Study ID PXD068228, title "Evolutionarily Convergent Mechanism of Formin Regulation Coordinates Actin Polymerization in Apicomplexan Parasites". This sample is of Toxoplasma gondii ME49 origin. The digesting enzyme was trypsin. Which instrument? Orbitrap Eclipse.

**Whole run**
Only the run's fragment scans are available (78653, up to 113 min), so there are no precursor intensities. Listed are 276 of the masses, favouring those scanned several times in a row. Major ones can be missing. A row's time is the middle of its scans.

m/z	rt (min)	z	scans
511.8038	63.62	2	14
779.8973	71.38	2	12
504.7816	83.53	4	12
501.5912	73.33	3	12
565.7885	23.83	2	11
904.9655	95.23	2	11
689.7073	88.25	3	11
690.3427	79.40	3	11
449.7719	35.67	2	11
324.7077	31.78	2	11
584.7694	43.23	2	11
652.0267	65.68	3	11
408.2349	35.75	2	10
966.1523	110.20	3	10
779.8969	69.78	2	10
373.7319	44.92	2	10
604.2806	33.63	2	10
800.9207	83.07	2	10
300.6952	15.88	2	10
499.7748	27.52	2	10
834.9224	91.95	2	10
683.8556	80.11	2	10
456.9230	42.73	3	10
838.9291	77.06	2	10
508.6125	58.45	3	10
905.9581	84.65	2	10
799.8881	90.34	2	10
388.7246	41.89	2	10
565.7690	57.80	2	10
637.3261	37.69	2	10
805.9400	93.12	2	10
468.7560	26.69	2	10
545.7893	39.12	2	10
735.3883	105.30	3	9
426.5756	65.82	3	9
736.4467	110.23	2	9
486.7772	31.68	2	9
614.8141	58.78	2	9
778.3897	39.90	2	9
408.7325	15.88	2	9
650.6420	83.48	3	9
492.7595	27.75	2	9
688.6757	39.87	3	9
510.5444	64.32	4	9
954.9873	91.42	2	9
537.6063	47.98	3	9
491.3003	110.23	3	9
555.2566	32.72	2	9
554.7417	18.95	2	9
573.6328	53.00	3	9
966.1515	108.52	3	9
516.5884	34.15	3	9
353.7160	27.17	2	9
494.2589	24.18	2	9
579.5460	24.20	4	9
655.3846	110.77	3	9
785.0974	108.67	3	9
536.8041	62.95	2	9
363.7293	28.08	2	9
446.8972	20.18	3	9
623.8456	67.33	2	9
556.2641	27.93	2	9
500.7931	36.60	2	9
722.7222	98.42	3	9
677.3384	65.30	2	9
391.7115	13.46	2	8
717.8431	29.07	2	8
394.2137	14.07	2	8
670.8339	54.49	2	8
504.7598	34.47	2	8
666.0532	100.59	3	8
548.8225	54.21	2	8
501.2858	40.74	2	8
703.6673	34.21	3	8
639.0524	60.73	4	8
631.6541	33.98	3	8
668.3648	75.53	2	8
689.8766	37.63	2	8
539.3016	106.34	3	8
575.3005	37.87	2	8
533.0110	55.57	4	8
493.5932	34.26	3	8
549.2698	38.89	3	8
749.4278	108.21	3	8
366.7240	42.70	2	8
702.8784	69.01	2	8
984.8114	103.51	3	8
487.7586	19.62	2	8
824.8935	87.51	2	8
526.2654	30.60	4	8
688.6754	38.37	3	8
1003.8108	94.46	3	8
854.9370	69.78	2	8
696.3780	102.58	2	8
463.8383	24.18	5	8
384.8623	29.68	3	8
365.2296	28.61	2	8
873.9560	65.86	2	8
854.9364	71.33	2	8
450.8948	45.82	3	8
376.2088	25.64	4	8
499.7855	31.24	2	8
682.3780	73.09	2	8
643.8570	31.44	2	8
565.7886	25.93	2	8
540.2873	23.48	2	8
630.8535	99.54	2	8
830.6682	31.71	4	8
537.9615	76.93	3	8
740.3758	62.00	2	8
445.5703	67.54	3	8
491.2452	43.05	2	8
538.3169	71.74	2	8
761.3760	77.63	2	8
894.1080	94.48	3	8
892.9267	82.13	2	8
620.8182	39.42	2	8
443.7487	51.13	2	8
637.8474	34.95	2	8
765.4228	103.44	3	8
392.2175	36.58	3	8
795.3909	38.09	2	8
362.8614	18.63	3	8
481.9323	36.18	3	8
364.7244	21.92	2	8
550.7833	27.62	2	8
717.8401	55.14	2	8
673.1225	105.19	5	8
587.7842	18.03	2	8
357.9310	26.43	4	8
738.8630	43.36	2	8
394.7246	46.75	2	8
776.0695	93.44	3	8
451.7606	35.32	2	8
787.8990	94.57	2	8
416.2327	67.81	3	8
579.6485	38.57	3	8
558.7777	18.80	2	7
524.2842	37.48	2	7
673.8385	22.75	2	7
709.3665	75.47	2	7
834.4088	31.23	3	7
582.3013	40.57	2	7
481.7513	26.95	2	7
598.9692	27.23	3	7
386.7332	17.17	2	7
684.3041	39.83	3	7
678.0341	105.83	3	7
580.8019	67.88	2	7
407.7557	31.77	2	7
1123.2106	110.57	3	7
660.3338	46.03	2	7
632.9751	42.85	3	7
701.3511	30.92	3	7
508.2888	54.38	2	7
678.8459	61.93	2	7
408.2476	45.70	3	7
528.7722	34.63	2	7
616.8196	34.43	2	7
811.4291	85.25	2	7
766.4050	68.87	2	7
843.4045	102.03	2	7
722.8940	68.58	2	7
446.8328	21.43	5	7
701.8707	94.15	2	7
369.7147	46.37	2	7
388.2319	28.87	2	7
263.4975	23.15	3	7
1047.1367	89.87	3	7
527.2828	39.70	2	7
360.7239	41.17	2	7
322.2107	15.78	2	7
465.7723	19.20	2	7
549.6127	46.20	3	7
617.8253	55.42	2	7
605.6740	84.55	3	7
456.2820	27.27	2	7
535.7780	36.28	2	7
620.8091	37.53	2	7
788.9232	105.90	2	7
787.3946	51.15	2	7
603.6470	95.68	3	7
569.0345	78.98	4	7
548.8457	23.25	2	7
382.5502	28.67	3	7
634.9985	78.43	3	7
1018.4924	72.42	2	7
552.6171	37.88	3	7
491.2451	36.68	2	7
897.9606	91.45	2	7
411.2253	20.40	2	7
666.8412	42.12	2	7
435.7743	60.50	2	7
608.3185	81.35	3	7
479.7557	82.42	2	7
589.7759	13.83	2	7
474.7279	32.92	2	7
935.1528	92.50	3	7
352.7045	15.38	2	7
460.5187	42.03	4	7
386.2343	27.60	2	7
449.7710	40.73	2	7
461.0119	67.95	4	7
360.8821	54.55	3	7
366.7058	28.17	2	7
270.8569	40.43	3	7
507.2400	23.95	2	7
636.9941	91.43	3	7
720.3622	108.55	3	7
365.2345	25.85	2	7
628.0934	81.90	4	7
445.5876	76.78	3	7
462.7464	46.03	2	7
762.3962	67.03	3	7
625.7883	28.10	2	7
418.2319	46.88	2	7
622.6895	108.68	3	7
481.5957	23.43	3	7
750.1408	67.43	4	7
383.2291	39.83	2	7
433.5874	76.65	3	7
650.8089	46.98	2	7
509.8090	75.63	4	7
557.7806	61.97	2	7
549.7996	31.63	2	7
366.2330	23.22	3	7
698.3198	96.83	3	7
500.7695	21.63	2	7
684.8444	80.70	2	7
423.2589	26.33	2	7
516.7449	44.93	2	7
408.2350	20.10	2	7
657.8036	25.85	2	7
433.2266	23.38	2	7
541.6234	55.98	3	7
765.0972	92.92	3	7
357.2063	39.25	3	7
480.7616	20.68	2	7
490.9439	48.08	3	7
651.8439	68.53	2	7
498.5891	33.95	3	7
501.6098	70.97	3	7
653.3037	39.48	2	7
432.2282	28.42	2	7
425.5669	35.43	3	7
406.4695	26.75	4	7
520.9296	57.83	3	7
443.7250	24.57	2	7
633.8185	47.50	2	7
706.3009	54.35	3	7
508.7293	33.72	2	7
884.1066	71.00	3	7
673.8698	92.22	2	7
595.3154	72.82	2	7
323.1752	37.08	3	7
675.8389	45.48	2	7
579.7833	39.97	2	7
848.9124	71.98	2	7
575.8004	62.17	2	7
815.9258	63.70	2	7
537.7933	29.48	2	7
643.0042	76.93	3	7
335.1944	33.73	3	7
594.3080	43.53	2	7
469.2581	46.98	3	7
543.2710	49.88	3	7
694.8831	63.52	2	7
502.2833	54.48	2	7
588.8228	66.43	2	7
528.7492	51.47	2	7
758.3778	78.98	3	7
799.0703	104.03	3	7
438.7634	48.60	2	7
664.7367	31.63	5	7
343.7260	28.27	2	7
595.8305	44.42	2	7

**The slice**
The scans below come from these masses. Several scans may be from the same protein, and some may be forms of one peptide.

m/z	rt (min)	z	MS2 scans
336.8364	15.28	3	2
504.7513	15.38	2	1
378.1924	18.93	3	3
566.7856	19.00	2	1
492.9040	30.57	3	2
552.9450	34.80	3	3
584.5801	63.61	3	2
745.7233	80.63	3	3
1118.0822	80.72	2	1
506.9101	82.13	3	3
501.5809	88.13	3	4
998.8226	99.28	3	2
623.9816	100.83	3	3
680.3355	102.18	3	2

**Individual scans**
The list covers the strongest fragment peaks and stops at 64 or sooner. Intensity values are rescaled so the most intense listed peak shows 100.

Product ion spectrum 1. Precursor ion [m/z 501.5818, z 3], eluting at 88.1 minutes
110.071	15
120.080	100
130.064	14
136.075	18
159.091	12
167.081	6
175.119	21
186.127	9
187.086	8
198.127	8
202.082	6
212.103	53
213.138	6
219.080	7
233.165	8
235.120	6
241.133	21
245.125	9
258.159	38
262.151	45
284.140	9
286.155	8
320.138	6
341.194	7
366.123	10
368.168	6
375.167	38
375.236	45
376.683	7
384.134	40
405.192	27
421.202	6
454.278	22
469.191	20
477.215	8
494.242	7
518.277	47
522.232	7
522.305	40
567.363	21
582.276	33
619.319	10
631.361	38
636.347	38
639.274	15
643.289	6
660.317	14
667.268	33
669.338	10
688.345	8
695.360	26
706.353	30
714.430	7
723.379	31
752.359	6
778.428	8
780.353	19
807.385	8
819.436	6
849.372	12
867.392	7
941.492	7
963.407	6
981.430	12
Marked peaks: {"imm. H": 110.07, "imm. F": 120.08, "imm. W": 159.09, "y1": 175.12, "internal SN": 202.08, "a2": 219.08, "internal HP": 235.12, "y2-NH3": 245.13, "y2": 262.15, "internal PW": 284.14, "b3-H2O": 366.12, "y3": 375.24, "b3": 384.13, "internal HPW": 421.20, "y4": 522.31, "y5-NH3": 619.32, "y5": 636.35, "a5": 639.27, "b5": 667.27, "y6-NH3": 706.35, "y6": 723.38, "a6": 752.36, "b6": 780.35, "y7-NH3": 819.44, "b7-H2O": 849.37, "b8-H2O": 963.41, "b8": 981.43}
Proposed peptide: DMHPWLSNFLSR
Estimated probability: 90%
Protein: Rhoptry protein ROP14 (ROP14, A0A125YXB1)
Probable second peptide in the scan: WVPNYFLLM[Oxidation]M[Oxidation]R (3+), giving b2 286.16, y3 469.19, y4 582.28, b5 660.32, y5 695.36, b6 807.39

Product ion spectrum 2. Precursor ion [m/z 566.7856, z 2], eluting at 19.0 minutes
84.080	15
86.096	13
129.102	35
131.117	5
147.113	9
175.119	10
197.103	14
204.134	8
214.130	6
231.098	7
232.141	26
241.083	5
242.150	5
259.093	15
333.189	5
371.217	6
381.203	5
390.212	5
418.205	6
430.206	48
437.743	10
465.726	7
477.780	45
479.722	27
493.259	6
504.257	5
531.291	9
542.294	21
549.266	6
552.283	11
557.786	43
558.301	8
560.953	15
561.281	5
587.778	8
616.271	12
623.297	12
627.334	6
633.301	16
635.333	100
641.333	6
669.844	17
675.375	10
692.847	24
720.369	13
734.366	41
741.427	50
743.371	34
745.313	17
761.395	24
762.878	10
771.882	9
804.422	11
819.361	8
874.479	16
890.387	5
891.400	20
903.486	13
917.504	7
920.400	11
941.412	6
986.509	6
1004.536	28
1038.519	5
Marked peaks: {"imm. K-NH3": 84.08, "imm. L/I": 86.10, "y1-H2O": 129.10, "y1": 147.11, "y2": 204.13, "a2": 231.10, "b2-H2O": 241.08, "b2": 259.09, "y6^2+": 381.20, "y3": 390.21, "y7^2+": 437.74, "y8-H2O^2+": 493.26, "y4": 504.26, "precursor-H2O^2+": 557.79, "y5-NH3": 616.27, "y5": 633.30, "y6": 761.40, "y7": 874.48}
Proposed peptide: EEIKENWGK
Estimated probability: 99%
Protein: Rhoptry protein ROP14 (ROP14, A0A125YXB1)

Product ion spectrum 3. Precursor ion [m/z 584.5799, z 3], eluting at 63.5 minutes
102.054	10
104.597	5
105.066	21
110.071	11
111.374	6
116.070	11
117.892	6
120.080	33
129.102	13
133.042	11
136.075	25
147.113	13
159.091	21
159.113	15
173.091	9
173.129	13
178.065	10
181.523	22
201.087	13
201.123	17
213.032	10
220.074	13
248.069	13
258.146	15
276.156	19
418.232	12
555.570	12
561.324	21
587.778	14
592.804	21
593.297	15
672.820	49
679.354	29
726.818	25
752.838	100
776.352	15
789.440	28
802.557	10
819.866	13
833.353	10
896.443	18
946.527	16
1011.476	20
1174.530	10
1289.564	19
Marked peaks: {"imm. F": 120.08, "imm. C(cam)": 133.04, "imm. Y": 136.08, "imm. W": 159.09, "a2": 220.07, "b2": 248.07, "y6^2+": 418.23, "y11^3+": 555.57, "y8^2+": 592.80, "y9^2+": 672.82, "y5": 679.35, "y10^2+": 752.84}
Proposed peptide: SC[Carbamidomethyl]C[Carbamidomethyl]C[Carbamidomethyl]WYRPYFPR
Estimated probability: 90%
Protein: Rhoptry protein ROP14 (ROP14, A0A125YXB1)

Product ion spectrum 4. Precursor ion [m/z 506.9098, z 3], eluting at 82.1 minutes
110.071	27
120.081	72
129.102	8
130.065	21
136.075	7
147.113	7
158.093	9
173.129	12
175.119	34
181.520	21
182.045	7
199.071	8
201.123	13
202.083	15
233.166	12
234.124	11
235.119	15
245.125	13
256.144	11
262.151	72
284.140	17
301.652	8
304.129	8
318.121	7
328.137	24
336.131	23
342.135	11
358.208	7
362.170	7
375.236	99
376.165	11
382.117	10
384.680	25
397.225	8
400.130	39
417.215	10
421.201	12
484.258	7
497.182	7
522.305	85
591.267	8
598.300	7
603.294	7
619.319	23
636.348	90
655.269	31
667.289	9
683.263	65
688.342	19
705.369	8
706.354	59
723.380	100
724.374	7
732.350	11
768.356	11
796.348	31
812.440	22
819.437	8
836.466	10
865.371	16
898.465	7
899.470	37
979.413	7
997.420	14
Compared with scan 1, the neutral mass is about 15.98 Da heavier. Recurring here: scan 1's y1, y2, y3, y4, y5 and y6. Shifted by that mass: that scan's b5 to 683.26, b6 to 796.35, b8 to 997.42.
Marked peaks: {"imm. H": 110.07, "imm. F": 120.08, "y1-NH3": 158.09, "internal LS-CO": 173.13, "y1": 175.12, "b2-CH4SO": 199.07, "internal LS": 201.12, "internal SN": 202.08, "internal HP": 235.12, "y2-NH3": 245.13, "internal PW-CO": 256.14, "y2": 262.15, "internal PW": 284.14, "b3-CH4SO": 336.13, "b5^2+": 342.14, "y3-NH3": 358.21, "y3": 375.24, "b3-H2O": 382.12, "internal PWL": 397.23, "b3": 400.13, "internal HPW": 421.20, "internal PWLS": 484.26, "b4": 497.18, "y4": 522.31, "internal PWLSN": 598.30, "y5-NH3": 619.32, "y5": 636.35, "a5": 655.27, "b5": 683.26, "y6-H2O": 705.37, "y6-NH3": 706.35, "y6": 723.38, "b6-CH4SO": 732.35, "a6": 768.36, "b6": 796.35, "y7-NH3": 819.44, "y7": 836.47, "b7-H2O": 865.37, "b8-H2O": 979.41, "b8": 997.42}
Proposed peptide: DM[Oxidation]HPWLSNFLSR
Estimated probability: 99%
Protein: Rhoptry protein ROP14 (ROP14, A0A125YXB1)

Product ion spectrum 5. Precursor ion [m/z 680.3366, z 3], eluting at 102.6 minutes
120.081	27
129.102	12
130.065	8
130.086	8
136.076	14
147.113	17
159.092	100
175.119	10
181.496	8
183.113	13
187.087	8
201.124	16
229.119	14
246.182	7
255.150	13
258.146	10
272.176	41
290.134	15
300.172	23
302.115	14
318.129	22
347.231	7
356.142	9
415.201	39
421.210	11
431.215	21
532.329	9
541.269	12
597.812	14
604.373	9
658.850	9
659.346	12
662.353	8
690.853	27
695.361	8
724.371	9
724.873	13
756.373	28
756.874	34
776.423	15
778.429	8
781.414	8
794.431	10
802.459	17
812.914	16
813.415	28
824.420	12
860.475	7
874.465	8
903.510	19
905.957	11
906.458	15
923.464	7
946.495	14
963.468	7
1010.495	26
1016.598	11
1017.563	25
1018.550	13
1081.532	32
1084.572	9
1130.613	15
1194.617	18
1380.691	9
Marked peaks: {"y1-H2O": 129.10, "y1-NH3": 130.09, "y1": 147.11, "imm. W": 159.09, "a2": 201.12, "b2": 229.12, "y2": 246.18, "internal KE": 258.15, "internal MW-CO": 290.13, "internal WL": 300.17, "internal DW": 302.12, "internal MW": 318.13, "y3": 347.23, "b3": 415.20, "internal WLM": 431.22, "y10^2+": 541.27, "y11^2+": 597.81, "y5": 604.37, "y12-CH4SO^2+": 658.85, "y12-CH4SO^2+ iso1": 659.35, "y12^2+": 690.85, "y13-CH4SO^2+": 724.37, "y13-CH4SO^2+ iso1": 724.87, "y13^2+": 756.37, "y13^2+ iso1": 756.87, "y7": 776.42, "y14^2+": 812.91, "y14^2+ iso1": 813.42, "y15^2+": 905.96, "y15^2+ iso1": 906.46, "y8": 923.46, "y9-CH4SO": 946.50, "y16^2+": 963.47, "y9": 1010.50, "y10": 1081.53, "y11-CH4SO": 1130.61, "y11": 1194.62, "y12": 1380.69}
Proposed peptide: LDWLMWLASM[Oxidation]GDKETVK
Estimated probability: 99%
Protein: Rhoptry protein ROP14 (ROP14, A0A125YXB1)

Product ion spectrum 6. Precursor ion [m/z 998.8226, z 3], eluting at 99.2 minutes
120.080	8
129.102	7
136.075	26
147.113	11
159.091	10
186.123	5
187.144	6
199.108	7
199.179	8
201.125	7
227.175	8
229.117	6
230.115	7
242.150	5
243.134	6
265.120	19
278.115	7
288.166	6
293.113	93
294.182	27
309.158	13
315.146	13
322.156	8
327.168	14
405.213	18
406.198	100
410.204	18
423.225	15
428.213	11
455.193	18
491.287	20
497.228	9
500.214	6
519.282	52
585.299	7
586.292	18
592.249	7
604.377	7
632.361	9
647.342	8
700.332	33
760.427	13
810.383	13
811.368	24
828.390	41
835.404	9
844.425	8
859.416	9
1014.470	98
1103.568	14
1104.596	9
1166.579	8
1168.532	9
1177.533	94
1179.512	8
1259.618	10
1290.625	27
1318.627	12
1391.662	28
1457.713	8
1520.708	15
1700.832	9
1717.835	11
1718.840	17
Marked peaks: {"imm. F": 120.08, "y1-H2O": 129.10, "imm. Y": 136.08, "y1": 147.11, "imm. W": 159.09, "internal PT": 199.11, "internal LI-CO": 199.18, "internal LI": 227.18, "internal TQ": 230.12, "internal IQ": 242.15, "internal EL": 243.13, "a2": 265.12, "internal NY": 278.12, "b2": 293.11, "y2": 294.18, "internal PTQ-H2O": 309.16, "internal WQ": 315.15, "internal PTQ": 327.17, "y3-H2O": 405.21, "b3": 406.20, "y3": 423.23, "internal PTQT": 428.21, "a4": 491.29, "b4": 519.28, "y4": 586.29, "internal YWQN": 592.25, "b5": 632.36, "y5": 700.33, "b6": 760.43, "y6-H2O": 810.38, "y6-NH3": 811.37, "y6": 828.39, "y13^2+": 859.42, "y7": 1014.47, "b10": 1103.57, "y8": 1177.53, "b12-H2O": 1259.62, "y9": 1290.63, "y10": 1391.66, "y13": 1717.84, "y13 iso1": 1718.84}
Proposed peptide: YELIIQGTNASSPTQTLYWQNYEFK
Estimated probability: 99%
Protein: Rhoptry protein ROP14 (ROP14, A0A125YXB1)

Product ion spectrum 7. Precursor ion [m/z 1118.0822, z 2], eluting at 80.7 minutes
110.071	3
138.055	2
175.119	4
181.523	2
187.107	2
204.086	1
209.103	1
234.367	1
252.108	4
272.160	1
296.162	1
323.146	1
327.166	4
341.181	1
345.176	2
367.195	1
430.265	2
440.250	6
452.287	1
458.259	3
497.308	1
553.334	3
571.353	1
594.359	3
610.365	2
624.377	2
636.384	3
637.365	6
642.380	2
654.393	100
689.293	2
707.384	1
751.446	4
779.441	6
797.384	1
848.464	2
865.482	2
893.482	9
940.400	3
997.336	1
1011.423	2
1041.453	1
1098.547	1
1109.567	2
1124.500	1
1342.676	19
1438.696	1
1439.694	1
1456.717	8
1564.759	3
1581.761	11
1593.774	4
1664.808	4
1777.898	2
Marked peaks: {"imm. H": 110.07, "y1": 175.12, "b2": 187.11, "internal AH": 209.10, "internal HN": 252.11, "internal TGL": 272.16, "internal PPT": 296.16, "internal AHN": 323.15, "b4-H2O": 327.17, "b4": 345.18, "internal PPTA": 367.20, "a5": 430.27, "b5-H2O": 440.25, "b5": 458.26, "b6-H2O": 553.33, "b7-H2O": 624.38, "y6-H2O": 636.38, "y6-NH3": 637.37, "b7": 642.38, "y6": 654.39, "a8": 751.45, "b8": 779.44, "y14^2+": 797.38, "a9": 865.48, "b9": 893.48, "y10": 1098.55, "precursor-NH3^2+": 1109.57, "y12": 1342.68, "y13-H2O": 1438.70, "y13-NH3": 1439.69, "y13": 1456.72, "b15": 1581.76, "y14": 1593.77, "y15": 1664.81, "y16": 1777.90}
Proposed peptide: SVTGLLAHNPFQNSDPPTALR
Estimated probability: 99%
Protein: Rhoptry protein ROP14 (ROP14, A0A125YXB1)

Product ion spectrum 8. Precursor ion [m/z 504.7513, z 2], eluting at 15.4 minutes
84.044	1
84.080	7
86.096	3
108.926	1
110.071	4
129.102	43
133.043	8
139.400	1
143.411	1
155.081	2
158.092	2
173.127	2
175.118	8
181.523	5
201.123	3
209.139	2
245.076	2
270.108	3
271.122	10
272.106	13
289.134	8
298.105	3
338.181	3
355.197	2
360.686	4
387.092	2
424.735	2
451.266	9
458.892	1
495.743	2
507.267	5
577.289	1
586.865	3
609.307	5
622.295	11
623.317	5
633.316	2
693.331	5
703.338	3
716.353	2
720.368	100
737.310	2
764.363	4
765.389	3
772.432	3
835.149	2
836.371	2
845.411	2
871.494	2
Marked peaks: {"imm. K-NH3": 84.08, "imm. L/I": 86.10, "a1": 133.04, "internal PG": 155.08, "y1-NH3": 158.09, "y1": 175.12, "internal PGD": 270.11, "b2-H2O": 271.12, "b2-NH3": 272.11, "b2": 289.13, "y2": 338.18, "y6^2+": 360.69, "y7^2+": 424.74, "y3": 451.27, "precursor-H2O^2+": 495.74, "y5": 623.32, "y6-NH3": 703.34, "y6": 720.37}
Proposed peptide: C[Carbamidomethyl]KPGDLYR
Estimated probability: 99%
Protein: Rhoptry protein ROP14 (ROP14, A0A125YXB1)

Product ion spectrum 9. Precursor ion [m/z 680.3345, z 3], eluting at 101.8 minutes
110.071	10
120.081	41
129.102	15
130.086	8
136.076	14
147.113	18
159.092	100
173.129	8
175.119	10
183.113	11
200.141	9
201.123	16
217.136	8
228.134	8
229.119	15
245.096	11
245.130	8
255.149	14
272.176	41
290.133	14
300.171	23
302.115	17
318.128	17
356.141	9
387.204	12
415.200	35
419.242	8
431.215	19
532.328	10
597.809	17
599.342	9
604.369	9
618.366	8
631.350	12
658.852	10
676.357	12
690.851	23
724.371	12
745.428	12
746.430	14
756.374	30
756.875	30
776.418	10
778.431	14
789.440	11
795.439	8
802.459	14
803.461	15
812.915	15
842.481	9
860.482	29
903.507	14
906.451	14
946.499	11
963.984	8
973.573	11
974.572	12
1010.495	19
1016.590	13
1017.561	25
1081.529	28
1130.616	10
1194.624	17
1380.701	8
The same precursor as scan 5. Shared peaks include scan 5's y9, y10, y11, y11^2+, y12, y12^2+, y13^2+ and y14^2+.
Marked peaks: {"y1-H2O": 129.10, "y1-NH3": 130.09, "y1": 147.11, "imm. W": 159.09, "a2": 201.12, "b2": 229.12, "a3": 387.20, "b3": 415.20, "internal WLM": 431.22, "y11^2+": 597.81, "y5": 604.37, "y12-CH4SO^2+": 658.85, "y12^2+": 690.85, "y13-CH4SO^2+": 724.37, "y13^2+": 756.37, "y13^2+ iso1": 756.88, "y7": 776.42, "y14^2+": 812.92, "y9": 1010.50, "y10": 1081.53, "y11-CH4SO": 1130.62, "y11": 1194.62, "y12": 1380.70}
Proposed peptide: LDWLMWLASM[Oxidation]GDKETVK
Estimated probability: 90%
Protein: Rhoptry protein ROP14 (ROP14, A0A125YXB1)

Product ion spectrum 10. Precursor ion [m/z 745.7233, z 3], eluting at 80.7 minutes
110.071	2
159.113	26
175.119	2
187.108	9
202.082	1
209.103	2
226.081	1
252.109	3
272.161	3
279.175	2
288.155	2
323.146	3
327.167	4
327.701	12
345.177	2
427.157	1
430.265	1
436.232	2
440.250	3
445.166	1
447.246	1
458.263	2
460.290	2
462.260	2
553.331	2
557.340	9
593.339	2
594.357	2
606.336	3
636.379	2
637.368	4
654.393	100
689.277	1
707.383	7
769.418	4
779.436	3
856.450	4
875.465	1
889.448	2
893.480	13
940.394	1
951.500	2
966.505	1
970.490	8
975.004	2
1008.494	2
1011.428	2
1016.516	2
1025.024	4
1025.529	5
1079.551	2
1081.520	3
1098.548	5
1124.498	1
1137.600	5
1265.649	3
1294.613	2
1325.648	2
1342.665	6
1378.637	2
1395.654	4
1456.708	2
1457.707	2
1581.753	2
Same neutral mass as scan 7, at another charge and at about the same time. Recurring here: that scan's b8, b9, b15, y1, y6, y10, y12 and y13.
Marked peaks: {"imm. H": 110.07, "a2": 159.11, "y1": 175.12, "b2": 187.11, "internal NS": 202.08, "internal AH": 209.10, "internal HN": 252.11, "internal TGL": 272.16, "y5^2+": 279.18, "b3": 288.16, "internal AHN": 323.15, "b4-H2O": 327.17, "y6^2+": 327.70, "b4": 345.18, "a5": 430.27, "internal LAHN": 436.23, "b5-H2O": 440.25, "internal QNSD": 445.17, "b9^2+": 447.25, "b5": 458.26, "y4": 460.29, "b6-H2O": 553.33, "y5": 557.34, "y6-H2O": 636.38, "y6-NH3": 637.37, "y6": 654.39, "y7": 769.42, "b8": 779.44, "y8": 856.45, "b9-H2O": 875.47, "y16^2+": 889.45, "b9": 893.48, "y9": 970.49, "y19-NH3^2+": 1016.52, "y19^2+": 1025.02, "y19^2+ iso1": 1025.53, "y10-NH3": 1081.52, "y10": 1098.55, "b11": 1137.60, "b12": 1265.65, "y12-NH3": 1325.65, "y12": 1342.67, "y13": 1456.71, "y13 iso1": 1457.71, "b15": 1581.75}
Proposed peptide: SVTGLLAHNPFQNSDPPTALR
Estimated probability: 99%
Protein: Rhoptry protein ROP14 (ROP14, A0A125YXB1)

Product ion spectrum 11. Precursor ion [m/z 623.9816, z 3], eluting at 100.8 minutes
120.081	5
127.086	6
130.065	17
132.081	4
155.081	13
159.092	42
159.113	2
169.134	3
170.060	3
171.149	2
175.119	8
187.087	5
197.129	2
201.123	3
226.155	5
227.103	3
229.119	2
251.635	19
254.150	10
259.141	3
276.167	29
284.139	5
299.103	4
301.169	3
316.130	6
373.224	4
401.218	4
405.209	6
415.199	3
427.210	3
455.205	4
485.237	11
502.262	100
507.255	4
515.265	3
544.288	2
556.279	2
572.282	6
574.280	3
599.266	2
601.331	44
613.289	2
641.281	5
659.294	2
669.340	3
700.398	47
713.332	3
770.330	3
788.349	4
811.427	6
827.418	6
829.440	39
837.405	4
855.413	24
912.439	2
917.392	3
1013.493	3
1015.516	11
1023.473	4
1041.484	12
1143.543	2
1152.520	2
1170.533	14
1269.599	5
Marked peaks: {"imm. F": 120.08, "a2": 127.09, "b2": 155.08, "imm. W": 159.09, "internal PV-CO": 169.13, "y1": 175.12, "internal PV": 197.13, "internal EV-CO": 201.12, "a3": 226.16, "internal PE": 227.10, "internal EV": 229.12, "y4^2+": 251.64, "b3": 254.15, "y2-NH3": 259.14, "y2": 276.17, "internal PW": 284.14, "y5^2+": 301.17, "internal WE": 316.13, "a4": 373.22, "b4": 401.22, "y3": 405.21, "internal WEV": 415.20, "y4-NH3": 485.24, "y4": 502.26, "b6": 515.27, "a7": 544.29, "b7": 572.28, "y5": 601.33, "b8": 669.34, "y6": 700.40, "y7-H2O": 811.43, "a9": 827.42, "y7": 829.44, "b9-H2O": 837.41, "b9": 855.41, "a10": 1013.49, "y8": 1015.52, "b10-H2O": 1023.47, "b10": 1041.48, "b11-H2O": 1152.52, "b11": 1170.53, "b12": 1269.60}
Proposed peptide: GPVFGGGPWWEVVPETR
Estimated probability: 99%
Protein: Rhoptry protein ROP14 (ROP14, A0A125YXB1)

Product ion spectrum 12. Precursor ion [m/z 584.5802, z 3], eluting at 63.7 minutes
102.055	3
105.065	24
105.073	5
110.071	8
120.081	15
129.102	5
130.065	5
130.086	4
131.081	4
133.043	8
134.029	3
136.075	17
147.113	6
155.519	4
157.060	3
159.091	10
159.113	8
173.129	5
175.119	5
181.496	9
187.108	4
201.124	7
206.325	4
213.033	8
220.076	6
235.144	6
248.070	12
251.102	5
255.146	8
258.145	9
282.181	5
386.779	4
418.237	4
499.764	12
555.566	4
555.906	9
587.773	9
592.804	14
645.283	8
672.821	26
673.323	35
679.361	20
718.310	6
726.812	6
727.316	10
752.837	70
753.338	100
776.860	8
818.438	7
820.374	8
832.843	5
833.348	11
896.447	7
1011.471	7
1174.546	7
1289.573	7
Same precursor as scan 3 and at about the same time. Shared peaks include that scan's b2, y5, y6^2+, y8^2+, y9^2+, y10^2+ and y11^3+.
Marked peaks: {"imm. F": 120.08, "imm. C(cam)": 133.04, "imm. Y": 136.08, "imm. W": 159.09, "y1": 175.12, "a2": 220.08, "b2": 248.07, "y2-NH3": 255.15, "y6^2+": 418.24, "y7^2+": 499.76, "y11^3+": 555.57, "y8^2+": 592.80, "y9^2+": 672.82, "y9^2+ iso1": 673.32, "y5": 679.36, "y10^2+": 752.84, "y10^2+ iso1": 753.34, "y6-NH3": 818.44, "y11^2+": 832.84}
Proposed peptide: SC[Carbamidomethyl]C[Carbamidomethyl]C[Carbamidomethyl]WYRPYFPR
Estimated probability: 99%
Protein: Rhoptry protein ROP14 (ROP14, A0A125YXB1)

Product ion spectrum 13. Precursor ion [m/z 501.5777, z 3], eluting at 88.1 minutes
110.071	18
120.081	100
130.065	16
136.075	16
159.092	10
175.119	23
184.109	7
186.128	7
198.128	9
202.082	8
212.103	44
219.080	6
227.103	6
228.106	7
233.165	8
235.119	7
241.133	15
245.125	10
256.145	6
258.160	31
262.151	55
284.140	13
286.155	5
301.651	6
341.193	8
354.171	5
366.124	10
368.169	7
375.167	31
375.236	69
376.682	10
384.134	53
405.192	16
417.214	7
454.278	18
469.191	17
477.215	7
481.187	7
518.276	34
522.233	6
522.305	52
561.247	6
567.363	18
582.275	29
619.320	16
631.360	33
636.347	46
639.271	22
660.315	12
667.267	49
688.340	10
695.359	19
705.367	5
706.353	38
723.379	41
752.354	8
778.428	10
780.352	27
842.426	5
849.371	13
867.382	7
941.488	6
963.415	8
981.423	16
The same precursor as scan 1 and at about the same time. Shared peaks include scan 1's b6, b8, y1, y2, y3, y4, y5 and y6.
Marked peaks: {"imm. H": 110.07, "imm. F": 120.08, "imm. W": 159.09, "y1": 175.12, "internal SN": 202.08, "a2": 219.08, "internal HP": 235.12, "y2-NH3": 245.13, "internal PW-CO": 256.15, "y2": 262.15, "internal PW": 284.14, "b3-H2O": 366.12, "y3": 375.24, "b3": 384.13, "b4": 481.19, "y4": 522.31, "y5-NH3": 619.32, "y5": 636.35, "a5": 639.27, "b5": 667.27, "y6-H2O": 705.37, "y6-NH3": 706.35, "y6": 723.38, "a6": 752.35, "b6": 780.35, "b7-H2O": 849.37, "b7": 867.38, "b8-H2O": 963.42, "b8": 981.42}
Proposed peptide: DMHPWLSNFLSR
Estimated probability: 99%
Protein: Rhoptry protein ROP14 (ROP14, A0A125YXB1)
Probable second peptide in the scan: WVPNYFLLM[Oxidation]M[Oxidation]R (3+), giving b2 286.16, y3 469.19, y4 582.28, b5 660.32, y5 695.36, y6 842.43

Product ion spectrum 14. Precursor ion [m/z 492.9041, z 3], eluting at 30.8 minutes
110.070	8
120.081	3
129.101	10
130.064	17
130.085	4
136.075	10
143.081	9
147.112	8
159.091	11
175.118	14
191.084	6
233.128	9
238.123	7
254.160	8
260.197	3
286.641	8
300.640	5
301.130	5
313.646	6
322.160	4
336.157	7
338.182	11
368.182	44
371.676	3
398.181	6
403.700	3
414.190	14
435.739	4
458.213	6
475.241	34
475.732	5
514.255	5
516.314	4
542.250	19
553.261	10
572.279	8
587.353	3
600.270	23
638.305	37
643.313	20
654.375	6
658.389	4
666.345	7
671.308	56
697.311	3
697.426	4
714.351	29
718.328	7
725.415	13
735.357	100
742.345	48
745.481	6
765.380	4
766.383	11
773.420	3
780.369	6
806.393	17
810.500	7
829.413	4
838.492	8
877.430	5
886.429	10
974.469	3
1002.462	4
Marked peaks: {"imm. H": 110.07, "imm. Y": 136.08, "internal AA": 143.08, "imm. W": 159.09, "y1": 175.12, "y3^2+": 238.12, "b2": 254.16, "b4^2+": 300.64, "internal YH": 301.13, "b5^2+": 336.16, "y2": 338.18, "y5^2+": 368.18, "b6^2+": 371.68, "internal PYH": 398.18, "y6^2+": 403.70, "b3": 414.19, "y3-NH3": 458.21, "y3": 475.24, "a4": 572.28, "b4": 600.27, "y4": 638.31, "a5": 643.31, "b5": 671.31, "a6": 714.35, "y5-NH3": 718.33, "y5": 735.36, "b6": 742.35, "y6": 806.39, "y7": 877.43, "a8": 974.47, "b8": 1002.46}
Proposed peptide: RPC[Carbamidomethyl]WAAPYHYR
Estimated probability: 99%
Protein: Rhoptry protein ROP14 (ROP14, A0A125YXB1)

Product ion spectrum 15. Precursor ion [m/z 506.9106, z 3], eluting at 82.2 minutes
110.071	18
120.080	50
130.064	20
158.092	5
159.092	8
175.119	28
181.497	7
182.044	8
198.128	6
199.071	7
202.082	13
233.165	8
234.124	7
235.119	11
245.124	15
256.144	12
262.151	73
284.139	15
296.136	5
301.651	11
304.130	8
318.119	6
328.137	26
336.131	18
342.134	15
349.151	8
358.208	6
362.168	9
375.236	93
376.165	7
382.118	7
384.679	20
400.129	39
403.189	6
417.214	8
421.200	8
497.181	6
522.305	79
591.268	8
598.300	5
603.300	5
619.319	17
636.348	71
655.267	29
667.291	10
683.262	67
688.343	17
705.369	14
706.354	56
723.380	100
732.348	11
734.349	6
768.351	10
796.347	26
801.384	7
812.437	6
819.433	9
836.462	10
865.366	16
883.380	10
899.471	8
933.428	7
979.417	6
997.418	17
Same precursor as scan 4 and at about the same time. Recurring here: that scan's b8, y1, y2, y3, y4, y5, y6 and y7.
Marked peaks: {"imm. H": 110.07, "imm. F": 120.08, "y1-NH3": 158.09, "imm. W": 159.09, "y1": 175.12, "b2-CH4SO": 199.07, "internal SN": 202.08, "internal HP": 235.12, "y2-NH3": 245.12, "internal PW-CO": 256.14, "y2": 262.15, "internal PW": 284.14, "b3-CH4SO": 336.13, "b5^2+": 342.13, "internal SNF": 349.15, "y3-NH3": 358.21, "y3": 375.24, "b3-H2O": 382.12, "b3": 400.13, "internal HPW": 421.20, "b4": 497.18, "y4": 522.31, "internal PWLSN": 598.30, "y5-NH3": 619.32, "y5": 636.35, "a5": 655.27, "b5": 683.26, "y6-H2O": 705.37, "y6-NH3": 706.35, "y6": 723.38, "b6-CH4SO": 732.35, "a6": 768.35, "b6": 796.35, "y7-NH3": 819.43, "y7": 836.46, "b7-H2O": 865.37, "b7": 883.38, "b8-CH4SO": 933.43, "b8-H2O": 979.42, "b8": 997.42}
Proposed peptide: DM[Oxidation]HPWLSNFLSR
Estimated probability: 99%
Protein: Rhoptry protein ROP14 (ROP14, A0A125YXB1)

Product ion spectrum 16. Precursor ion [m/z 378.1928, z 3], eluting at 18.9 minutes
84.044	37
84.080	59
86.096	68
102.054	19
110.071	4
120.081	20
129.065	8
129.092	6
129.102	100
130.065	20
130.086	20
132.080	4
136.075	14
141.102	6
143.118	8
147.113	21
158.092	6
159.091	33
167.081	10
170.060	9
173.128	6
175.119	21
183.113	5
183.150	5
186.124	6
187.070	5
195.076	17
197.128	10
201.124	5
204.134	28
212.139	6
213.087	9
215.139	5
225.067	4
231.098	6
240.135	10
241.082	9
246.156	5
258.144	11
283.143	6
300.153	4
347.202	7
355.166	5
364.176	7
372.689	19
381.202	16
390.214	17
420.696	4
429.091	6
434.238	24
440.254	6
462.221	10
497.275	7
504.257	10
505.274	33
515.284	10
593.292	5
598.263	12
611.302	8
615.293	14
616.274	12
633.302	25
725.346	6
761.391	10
The same neutral mass as scan 2, at another charge and at about the same time. Shared peaks include that scan's y1, y2, y3, y4, y5, y6 and y6^2+.
Marked peaks: {"imm. E-H2O": 84.04, "imm. K-NH3": 84.08, "imm. L/I": 86.10, "a1": 102.05, "y1-H2O": 129.10, "y1-NH3": 130.09, "y1": 147.11, "imm. W": 159.09, "y2-H2O": 186.12, "y2": 204.13, "a2": 231.10, "b2-H2O": 241.08, "y6-NH3^2+": 372.69, "y6^2+": 381.20, "y3": 390.21, "y4": 504.26, "b5-H2O": 611.30, "y5-H2O": 615.29, "y5-NH3": 616.27, "y5": 633.30, "b6-H2O": 725.35, "y6": 761.39}
Proposed peptide: EEIKENWGK
Estimated probability: 99%
Protein: Rhoptry protein ROP14 (ROP14, A0A125YXB1)

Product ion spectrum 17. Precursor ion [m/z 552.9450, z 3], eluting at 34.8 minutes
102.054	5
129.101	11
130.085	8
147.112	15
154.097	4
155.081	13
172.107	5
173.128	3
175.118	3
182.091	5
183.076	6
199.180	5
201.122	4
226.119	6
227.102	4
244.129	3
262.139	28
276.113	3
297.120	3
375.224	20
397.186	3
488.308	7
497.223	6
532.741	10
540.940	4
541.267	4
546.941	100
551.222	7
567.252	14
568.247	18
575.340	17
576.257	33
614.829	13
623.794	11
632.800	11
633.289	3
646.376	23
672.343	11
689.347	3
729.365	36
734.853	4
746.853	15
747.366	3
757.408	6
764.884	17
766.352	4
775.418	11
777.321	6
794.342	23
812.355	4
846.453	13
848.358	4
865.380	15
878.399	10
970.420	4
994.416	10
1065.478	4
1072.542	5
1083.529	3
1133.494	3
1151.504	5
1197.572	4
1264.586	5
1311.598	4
Marked peaks: {"imm. E": 102.05, "y1-H2O": 129.10, "y1-NH3": 130.09, "y1": 147.11, "a2": 172.11, "internal SL-CO": 173.13, "b2-H2O": 182.09, "b2-NH3": 183.08, "internal SL": 201.12, "internal PE": 227.10, "y2-H2O": 244.13, "y2": 262.14, "b3-NH3": 297.12, "y3": 375.22, "b7-H2O^2+": 397.19, "y4": 488.31, "b9-H2O^2+": 497.22, "b10-H2O^2+": 532.74, "precursor-H2O^3+": 546.94, "b5-NH3": 568.25, "y5": 575.34, "b11-H2O^2+": 576.26, "y11^2+": 614.83, "b12-H2O^2+": 632.80, "b12-NH3^2+": 633.29, "y6": 646.38, "y12^2+": 672.34, "b13-H2O^2+": 689.35, "y13^2+": 729.37, "b14-H2O^2+": 746.85, "y7-H2O": 757.41, "y14^2+": 764.88, "y7": 775.42, "b7-NH3": 794.34, "y8": 846.45, "b8-NH3": 865.38, "b9-NH3": 994.42, "y10": 1072.54, "b11-H2O": 1151.50, "b12-H2O": 1264.59}
Proposed peptide: QANDRPEAEASLLDK
Estimated probability: 99%
Protein: Rhoptry protein ROP14 (ROP14, A0A125YXB1)

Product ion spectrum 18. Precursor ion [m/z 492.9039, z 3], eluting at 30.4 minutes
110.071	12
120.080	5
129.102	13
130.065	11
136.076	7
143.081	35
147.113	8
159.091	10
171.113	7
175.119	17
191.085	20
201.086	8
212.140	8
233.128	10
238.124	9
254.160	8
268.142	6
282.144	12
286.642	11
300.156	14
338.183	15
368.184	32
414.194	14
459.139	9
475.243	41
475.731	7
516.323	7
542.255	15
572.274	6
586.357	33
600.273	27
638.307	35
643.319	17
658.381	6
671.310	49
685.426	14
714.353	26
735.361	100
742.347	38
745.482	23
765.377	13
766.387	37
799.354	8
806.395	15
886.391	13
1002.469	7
Same precursor as scan 14 and at about the same time. The peaks in common include that scan's y1, y2, y3, y3^2+, y4, y5, y5^2+ and y6.
Marked peaks: {"imm. H": 110.07, "imm. Y": 136.08, "internal AA": 143.08, "imm. W": 159.09, "y1": 175.12, "y3^2+": 238.12, "b2": 254.16, "y2": 338.18, "y5^2+": 368.18, "b3": 414.19, "y3": 475.24, "a4": 572.27, "b4": 600.27, "y4": 638.31, "a5": 643.32, "b5": 671.31, "a6": 714.35, "y5": 735.36, "b6": 742.35, "y6": 806.40, "b8": 1002.47}
Proposed peptide: RPC[Carbamidomethyl]WAAPYHYR
Estimated probability: 99%
Protein: Rhoptry protein ROP14 (ROP14, A0A125YXB1)

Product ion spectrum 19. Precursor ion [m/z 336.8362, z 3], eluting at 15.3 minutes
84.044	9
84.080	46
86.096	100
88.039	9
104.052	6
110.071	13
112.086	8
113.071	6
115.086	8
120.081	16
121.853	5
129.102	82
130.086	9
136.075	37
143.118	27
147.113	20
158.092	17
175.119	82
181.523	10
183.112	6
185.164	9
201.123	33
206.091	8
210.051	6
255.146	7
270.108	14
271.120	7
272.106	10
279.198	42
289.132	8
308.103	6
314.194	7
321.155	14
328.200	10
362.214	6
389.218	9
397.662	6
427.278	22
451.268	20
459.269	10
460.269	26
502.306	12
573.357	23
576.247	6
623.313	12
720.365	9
Same neutral mass as scan 8, in a different charge state and at about the same time. Recurring here: scan 8's b2, y1, y3, y5 and y6.
Marked peaks: {"imm. K-NH3": 84.08, "imm. L/I": 86.10, "imm. D": 88.04, "imm. R-NH3": 112.09, "imm. Y": 136.08, "y1-NH3": 158.09, "y1": 175.12, "internal PGD": 270.11, "b2-H2O": 271.12, "b2-NH3": 272.11, "b2": 289.13, "y2-NH3": 321.16, "y3": 451.27, "y5": 623.31, "y6": 720.37}
Proposed peptide: C[Carbamidomethyl]KPGDLYR
Estimated probability: 95%
Protein: Rhoptry protein ROP14 (ROP14, A0A125YXB1)

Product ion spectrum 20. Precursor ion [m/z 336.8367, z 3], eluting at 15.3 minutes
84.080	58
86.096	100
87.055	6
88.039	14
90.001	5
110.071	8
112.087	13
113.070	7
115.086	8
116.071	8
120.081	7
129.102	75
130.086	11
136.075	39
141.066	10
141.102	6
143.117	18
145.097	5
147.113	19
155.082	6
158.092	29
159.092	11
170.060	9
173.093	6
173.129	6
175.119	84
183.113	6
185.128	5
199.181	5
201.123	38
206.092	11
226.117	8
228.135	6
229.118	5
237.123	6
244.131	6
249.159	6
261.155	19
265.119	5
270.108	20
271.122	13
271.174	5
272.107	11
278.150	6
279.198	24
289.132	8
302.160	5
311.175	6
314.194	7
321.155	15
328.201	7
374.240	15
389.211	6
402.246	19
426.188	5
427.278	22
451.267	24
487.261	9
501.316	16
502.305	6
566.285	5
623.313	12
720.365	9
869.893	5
Same neutral mass as scan 8, in a different charge state and at about the same time. Shared peaks include that scan's b2, y1, y3, y5 and y6.
Marked peaks: {"imm. K-NH3": 84.08, "imm. L/I": 86.10, "imm. D": 88.04, "imm. R-NH3": 112.09, "imm. Y": 136.08, "y1-NH3": 158.09, "y1": 175.12, "internal PGD": 270.11, "b2-H2O": 271.12, "b2-NH3": 272.11, "b2": 289.13, "y2-NH3": 321.16, "y3": 451.27, "y5": 623.31, "y6": 720.37}
Proposed peptide: C[Carbamidomethyl]KPGDLYR
Estimated probability: 95%
Protein: Rhoptry protein ROP14 (ROP14, A0A125YXB1)

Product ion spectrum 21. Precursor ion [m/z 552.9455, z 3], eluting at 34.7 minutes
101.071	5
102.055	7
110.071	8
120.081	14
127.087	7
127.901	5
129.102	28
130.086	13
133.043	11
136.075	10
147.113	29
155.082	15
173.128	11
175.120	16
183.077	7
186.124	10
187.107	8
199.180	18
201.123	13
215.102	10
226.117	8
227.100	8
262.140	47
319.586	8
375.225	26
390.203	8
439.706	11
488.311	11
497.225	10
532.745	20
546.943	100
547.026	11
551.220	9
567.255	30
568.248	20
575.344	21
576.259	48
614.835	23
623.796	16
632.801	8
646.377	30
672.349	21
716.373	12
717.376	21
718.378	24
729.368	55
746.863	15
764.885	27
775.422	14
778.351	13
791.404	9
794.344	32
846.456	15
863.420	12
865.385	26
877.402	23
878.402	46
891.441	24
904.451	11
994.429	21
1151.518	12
The same precursor as scan 17 and at about the same time. Shared peaks include that scan's y5, y6, y7, y8, y11^2+, y12^2+, y13^2+ and y14^2+.
Marked peaks: {"a1": 101.07, "imm. E": 102.06, "y1-H2O": 129.10, "y1-NH3": 130.09, "y1": 147.11, "internal SL-CO": 173.13, "b2-NH3": 183.08, "internal SL": 201.12, "y2": 262.14, "y3": 375.23, "y4": 488.31, "b9-H2O^2+": 497.23, "b10-H2O^2+": 532.75, "precursor-H2O^3+": 546.94, "b5-H2O": 567.26, "b5-NH3": 568.25, "y5": 575.34, "b11-H2O^2+": 576.26, "y11^2+": 614.84, "b12-H2O^2+": 632.80, "y6": 646.38, "y12^2+": 672.35, "y13^2+": 729.37, "b14-H2O^2+": 746.86, "y14^2+": 764.89, "y7": 775.42, "b7-NH3": 794.34, "y8": 846.46, "b8-NH3": 865.39, "b9-NH3": 994.43, "b11-H2O": 1151.52}
Proposed peptide: QANDRPEAEASLLDK
Estimated probability: 99%
Protein: Rhoptry protein ROP14 (ROP14, A0A125YXB1)

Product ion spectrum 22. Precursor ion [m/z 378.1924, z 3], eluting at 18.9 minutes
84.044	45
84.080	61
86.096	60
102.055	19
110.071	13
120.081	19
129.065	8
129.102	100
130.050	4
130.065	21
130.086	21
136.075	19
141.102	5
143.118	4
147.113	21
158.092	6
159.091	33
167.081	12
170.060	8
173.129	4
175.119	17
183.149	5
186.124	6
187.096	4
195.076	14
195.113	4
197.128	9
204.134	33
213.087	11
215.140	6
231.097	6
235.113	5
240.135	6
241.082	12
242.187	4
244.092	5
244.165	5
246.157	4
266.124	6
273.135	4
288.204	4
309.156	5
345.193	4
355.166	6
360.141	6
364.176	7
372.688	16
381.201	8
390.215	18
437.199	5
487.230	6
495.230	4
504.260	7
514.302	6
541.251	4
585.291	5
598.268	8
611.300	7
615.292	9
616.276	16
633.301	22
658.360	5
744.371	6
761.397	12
The same precursor as scan 16 and at about the same time. The peaks in common include scan 16's y1, y2, y3, y4, y5, y6 and y6^2+.
Marked peaks: {"imm. E-H2O": 84.04, "imm. K-NH3": 84.08, "imm. L/I": 86.10, "a1": 102.06, "y1-H2O": 129.10, "y1-NH3": 130.09, "y1": 147.11, "imm. W": 159.09, "y2-H2O": 186.12, "y3-NH3^2+": 187.10, "y2": 204.13, "a2": 231.10, "b2-H2O": 241.08, "y6-NH3^2+": 372.69, "y6^2+": 381.20, "y3": 390.22, "y4-NH3": 487.23, "y4": 504.26, "b5-H2O": 611.30, "y5-H2O": 615.29, "y5-NH3": 616.28, "y5": 633.30, "y6-NH3": 744.37, "y6": 761.40}
Proposed peptide: EEIKENWGK
Estimated probability: 99%
Protein: Rhoptry protein ROP14 (ROP14, A0A125YXB1)

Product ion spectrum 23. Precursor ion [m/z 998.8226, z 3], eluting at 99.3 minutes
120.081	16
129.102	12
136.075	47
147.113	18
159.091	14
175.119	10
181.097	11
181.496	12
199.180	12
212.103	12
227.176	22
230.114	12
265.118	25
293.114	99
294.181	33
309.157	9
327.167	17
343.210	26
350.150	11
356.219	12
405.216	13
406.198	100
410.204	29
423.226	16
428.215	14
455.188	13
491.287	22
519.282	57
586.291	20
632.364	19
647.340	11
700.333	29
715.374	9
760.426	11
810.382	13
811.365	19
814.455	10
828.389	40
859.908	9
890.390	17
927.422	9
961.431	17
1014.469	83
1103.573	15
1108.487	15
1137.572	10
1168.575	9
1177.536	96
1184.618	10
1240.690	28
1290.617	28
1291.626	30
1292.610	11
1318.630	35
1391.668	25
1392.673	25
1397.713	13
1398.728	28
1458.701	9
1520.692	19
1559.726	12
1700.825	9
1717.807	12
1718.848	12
Same precursor as scan 6 and at about the same time. Shared peaks include scan 6's y4, y5, y6, y7, y8, y9, y10 and y13.
Marked peaks: {"imm. F": 120.08, "y1-H2O": 129.10, "imm. Y": 136.08, "y1": 147.11, "imm. W": 159.09, "internal LI-CO": 199.18, "internal TQ-H2O": 212.10, "internal LI": 227.18, "internal TQ": 230.11, "a2": 265.12, "b2": 293.11, "y2": 294.18, "internal PTQ-H2O": 309.16, "internal PTQ": 327.17, "internal YW": 350.15, "internal ELI": 356.22, "y3-H2O": 405.22, "b3": 406.20, "y3": 423.23, "internal PTQT": 428.22, "a4": 491.29, "b4": 519.28, "y4": 586.29, "b5": 632.36, "y5": 700.33, "b6": 760.43, "y6-H2O": 810.38, "y6-NH3": 811.37, "y6": 828.39, "y7": 1014.47, "b10": 1103.57, "y8": 1177.54, "y9": 1290.62, "y9 iso1": 1291.63, "y10": 1391.67, "y10 iso1": 1392.67, "b14-NH3": 1458.70, "y13": 1717.81}
Proposed peptide: YELIIQGTNASSPTQTLYWQNYEFK
Estimated probability: 99%
Protein: Rhoptry protein ROP14 (ROP14, A0A125YXB1)

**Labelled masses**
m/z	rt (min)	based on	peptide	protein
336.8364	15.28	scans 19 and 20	C[Carbamidomethyl]KPGDLYR	ROP14
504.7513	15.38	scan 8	C[Carbamidomethyl]KPGDLYR	ROP14
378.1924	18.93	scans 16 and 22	EEIKENWGK	ROP14
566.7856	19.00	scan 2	EEIKENWGK	ROP14
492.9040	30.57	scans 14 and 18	RPC[Carbamidomethyl]WAAPYHYR	ROP14
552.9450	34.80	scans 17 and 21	QANDRPEAEASLLDK	ROP14
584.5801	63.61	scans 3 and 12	SC[Carbamidomethyl]C[Carbamidomethyl]C[Carbamidomethyl]WYRPYFPR	ROP14
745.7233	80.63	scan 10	SVTGLLAHNPFQNSDPPTALR	ROP14
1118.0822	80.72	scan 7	SVTGLLAHNPFQNSDPPTALR	ROP14
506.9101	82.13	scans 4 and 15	DM[Oxidation]HPWLSNFLSR	ROP14
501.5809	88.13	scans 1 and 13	DMHPWLSNFLSR	ROP14
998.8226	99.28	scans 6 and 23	YELIIQGTNASSPTQTLYWQNYEFK	ROP14
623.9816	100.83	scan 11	GPVFGGGPWWEVVPETR	ROP14
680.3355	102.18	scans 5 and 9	LDWLMWLASM[Oxidation]GDKETVK	ROP14

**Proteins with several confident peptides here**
- Scans 1, 2, 3, 4, 5, 6, 7, 8, 9, 10, 11, 12, 13, 14, 15, 16, 17, 18, 19, 20, 21, 22 and 23: 10 peptides of Rhoptry protein ROP14 (ROP14, A0A125YXB1). These scans cover residues 414-428, 451-462, 479-487, 648-720, 727-747 and 758-774 of its 1061 residues.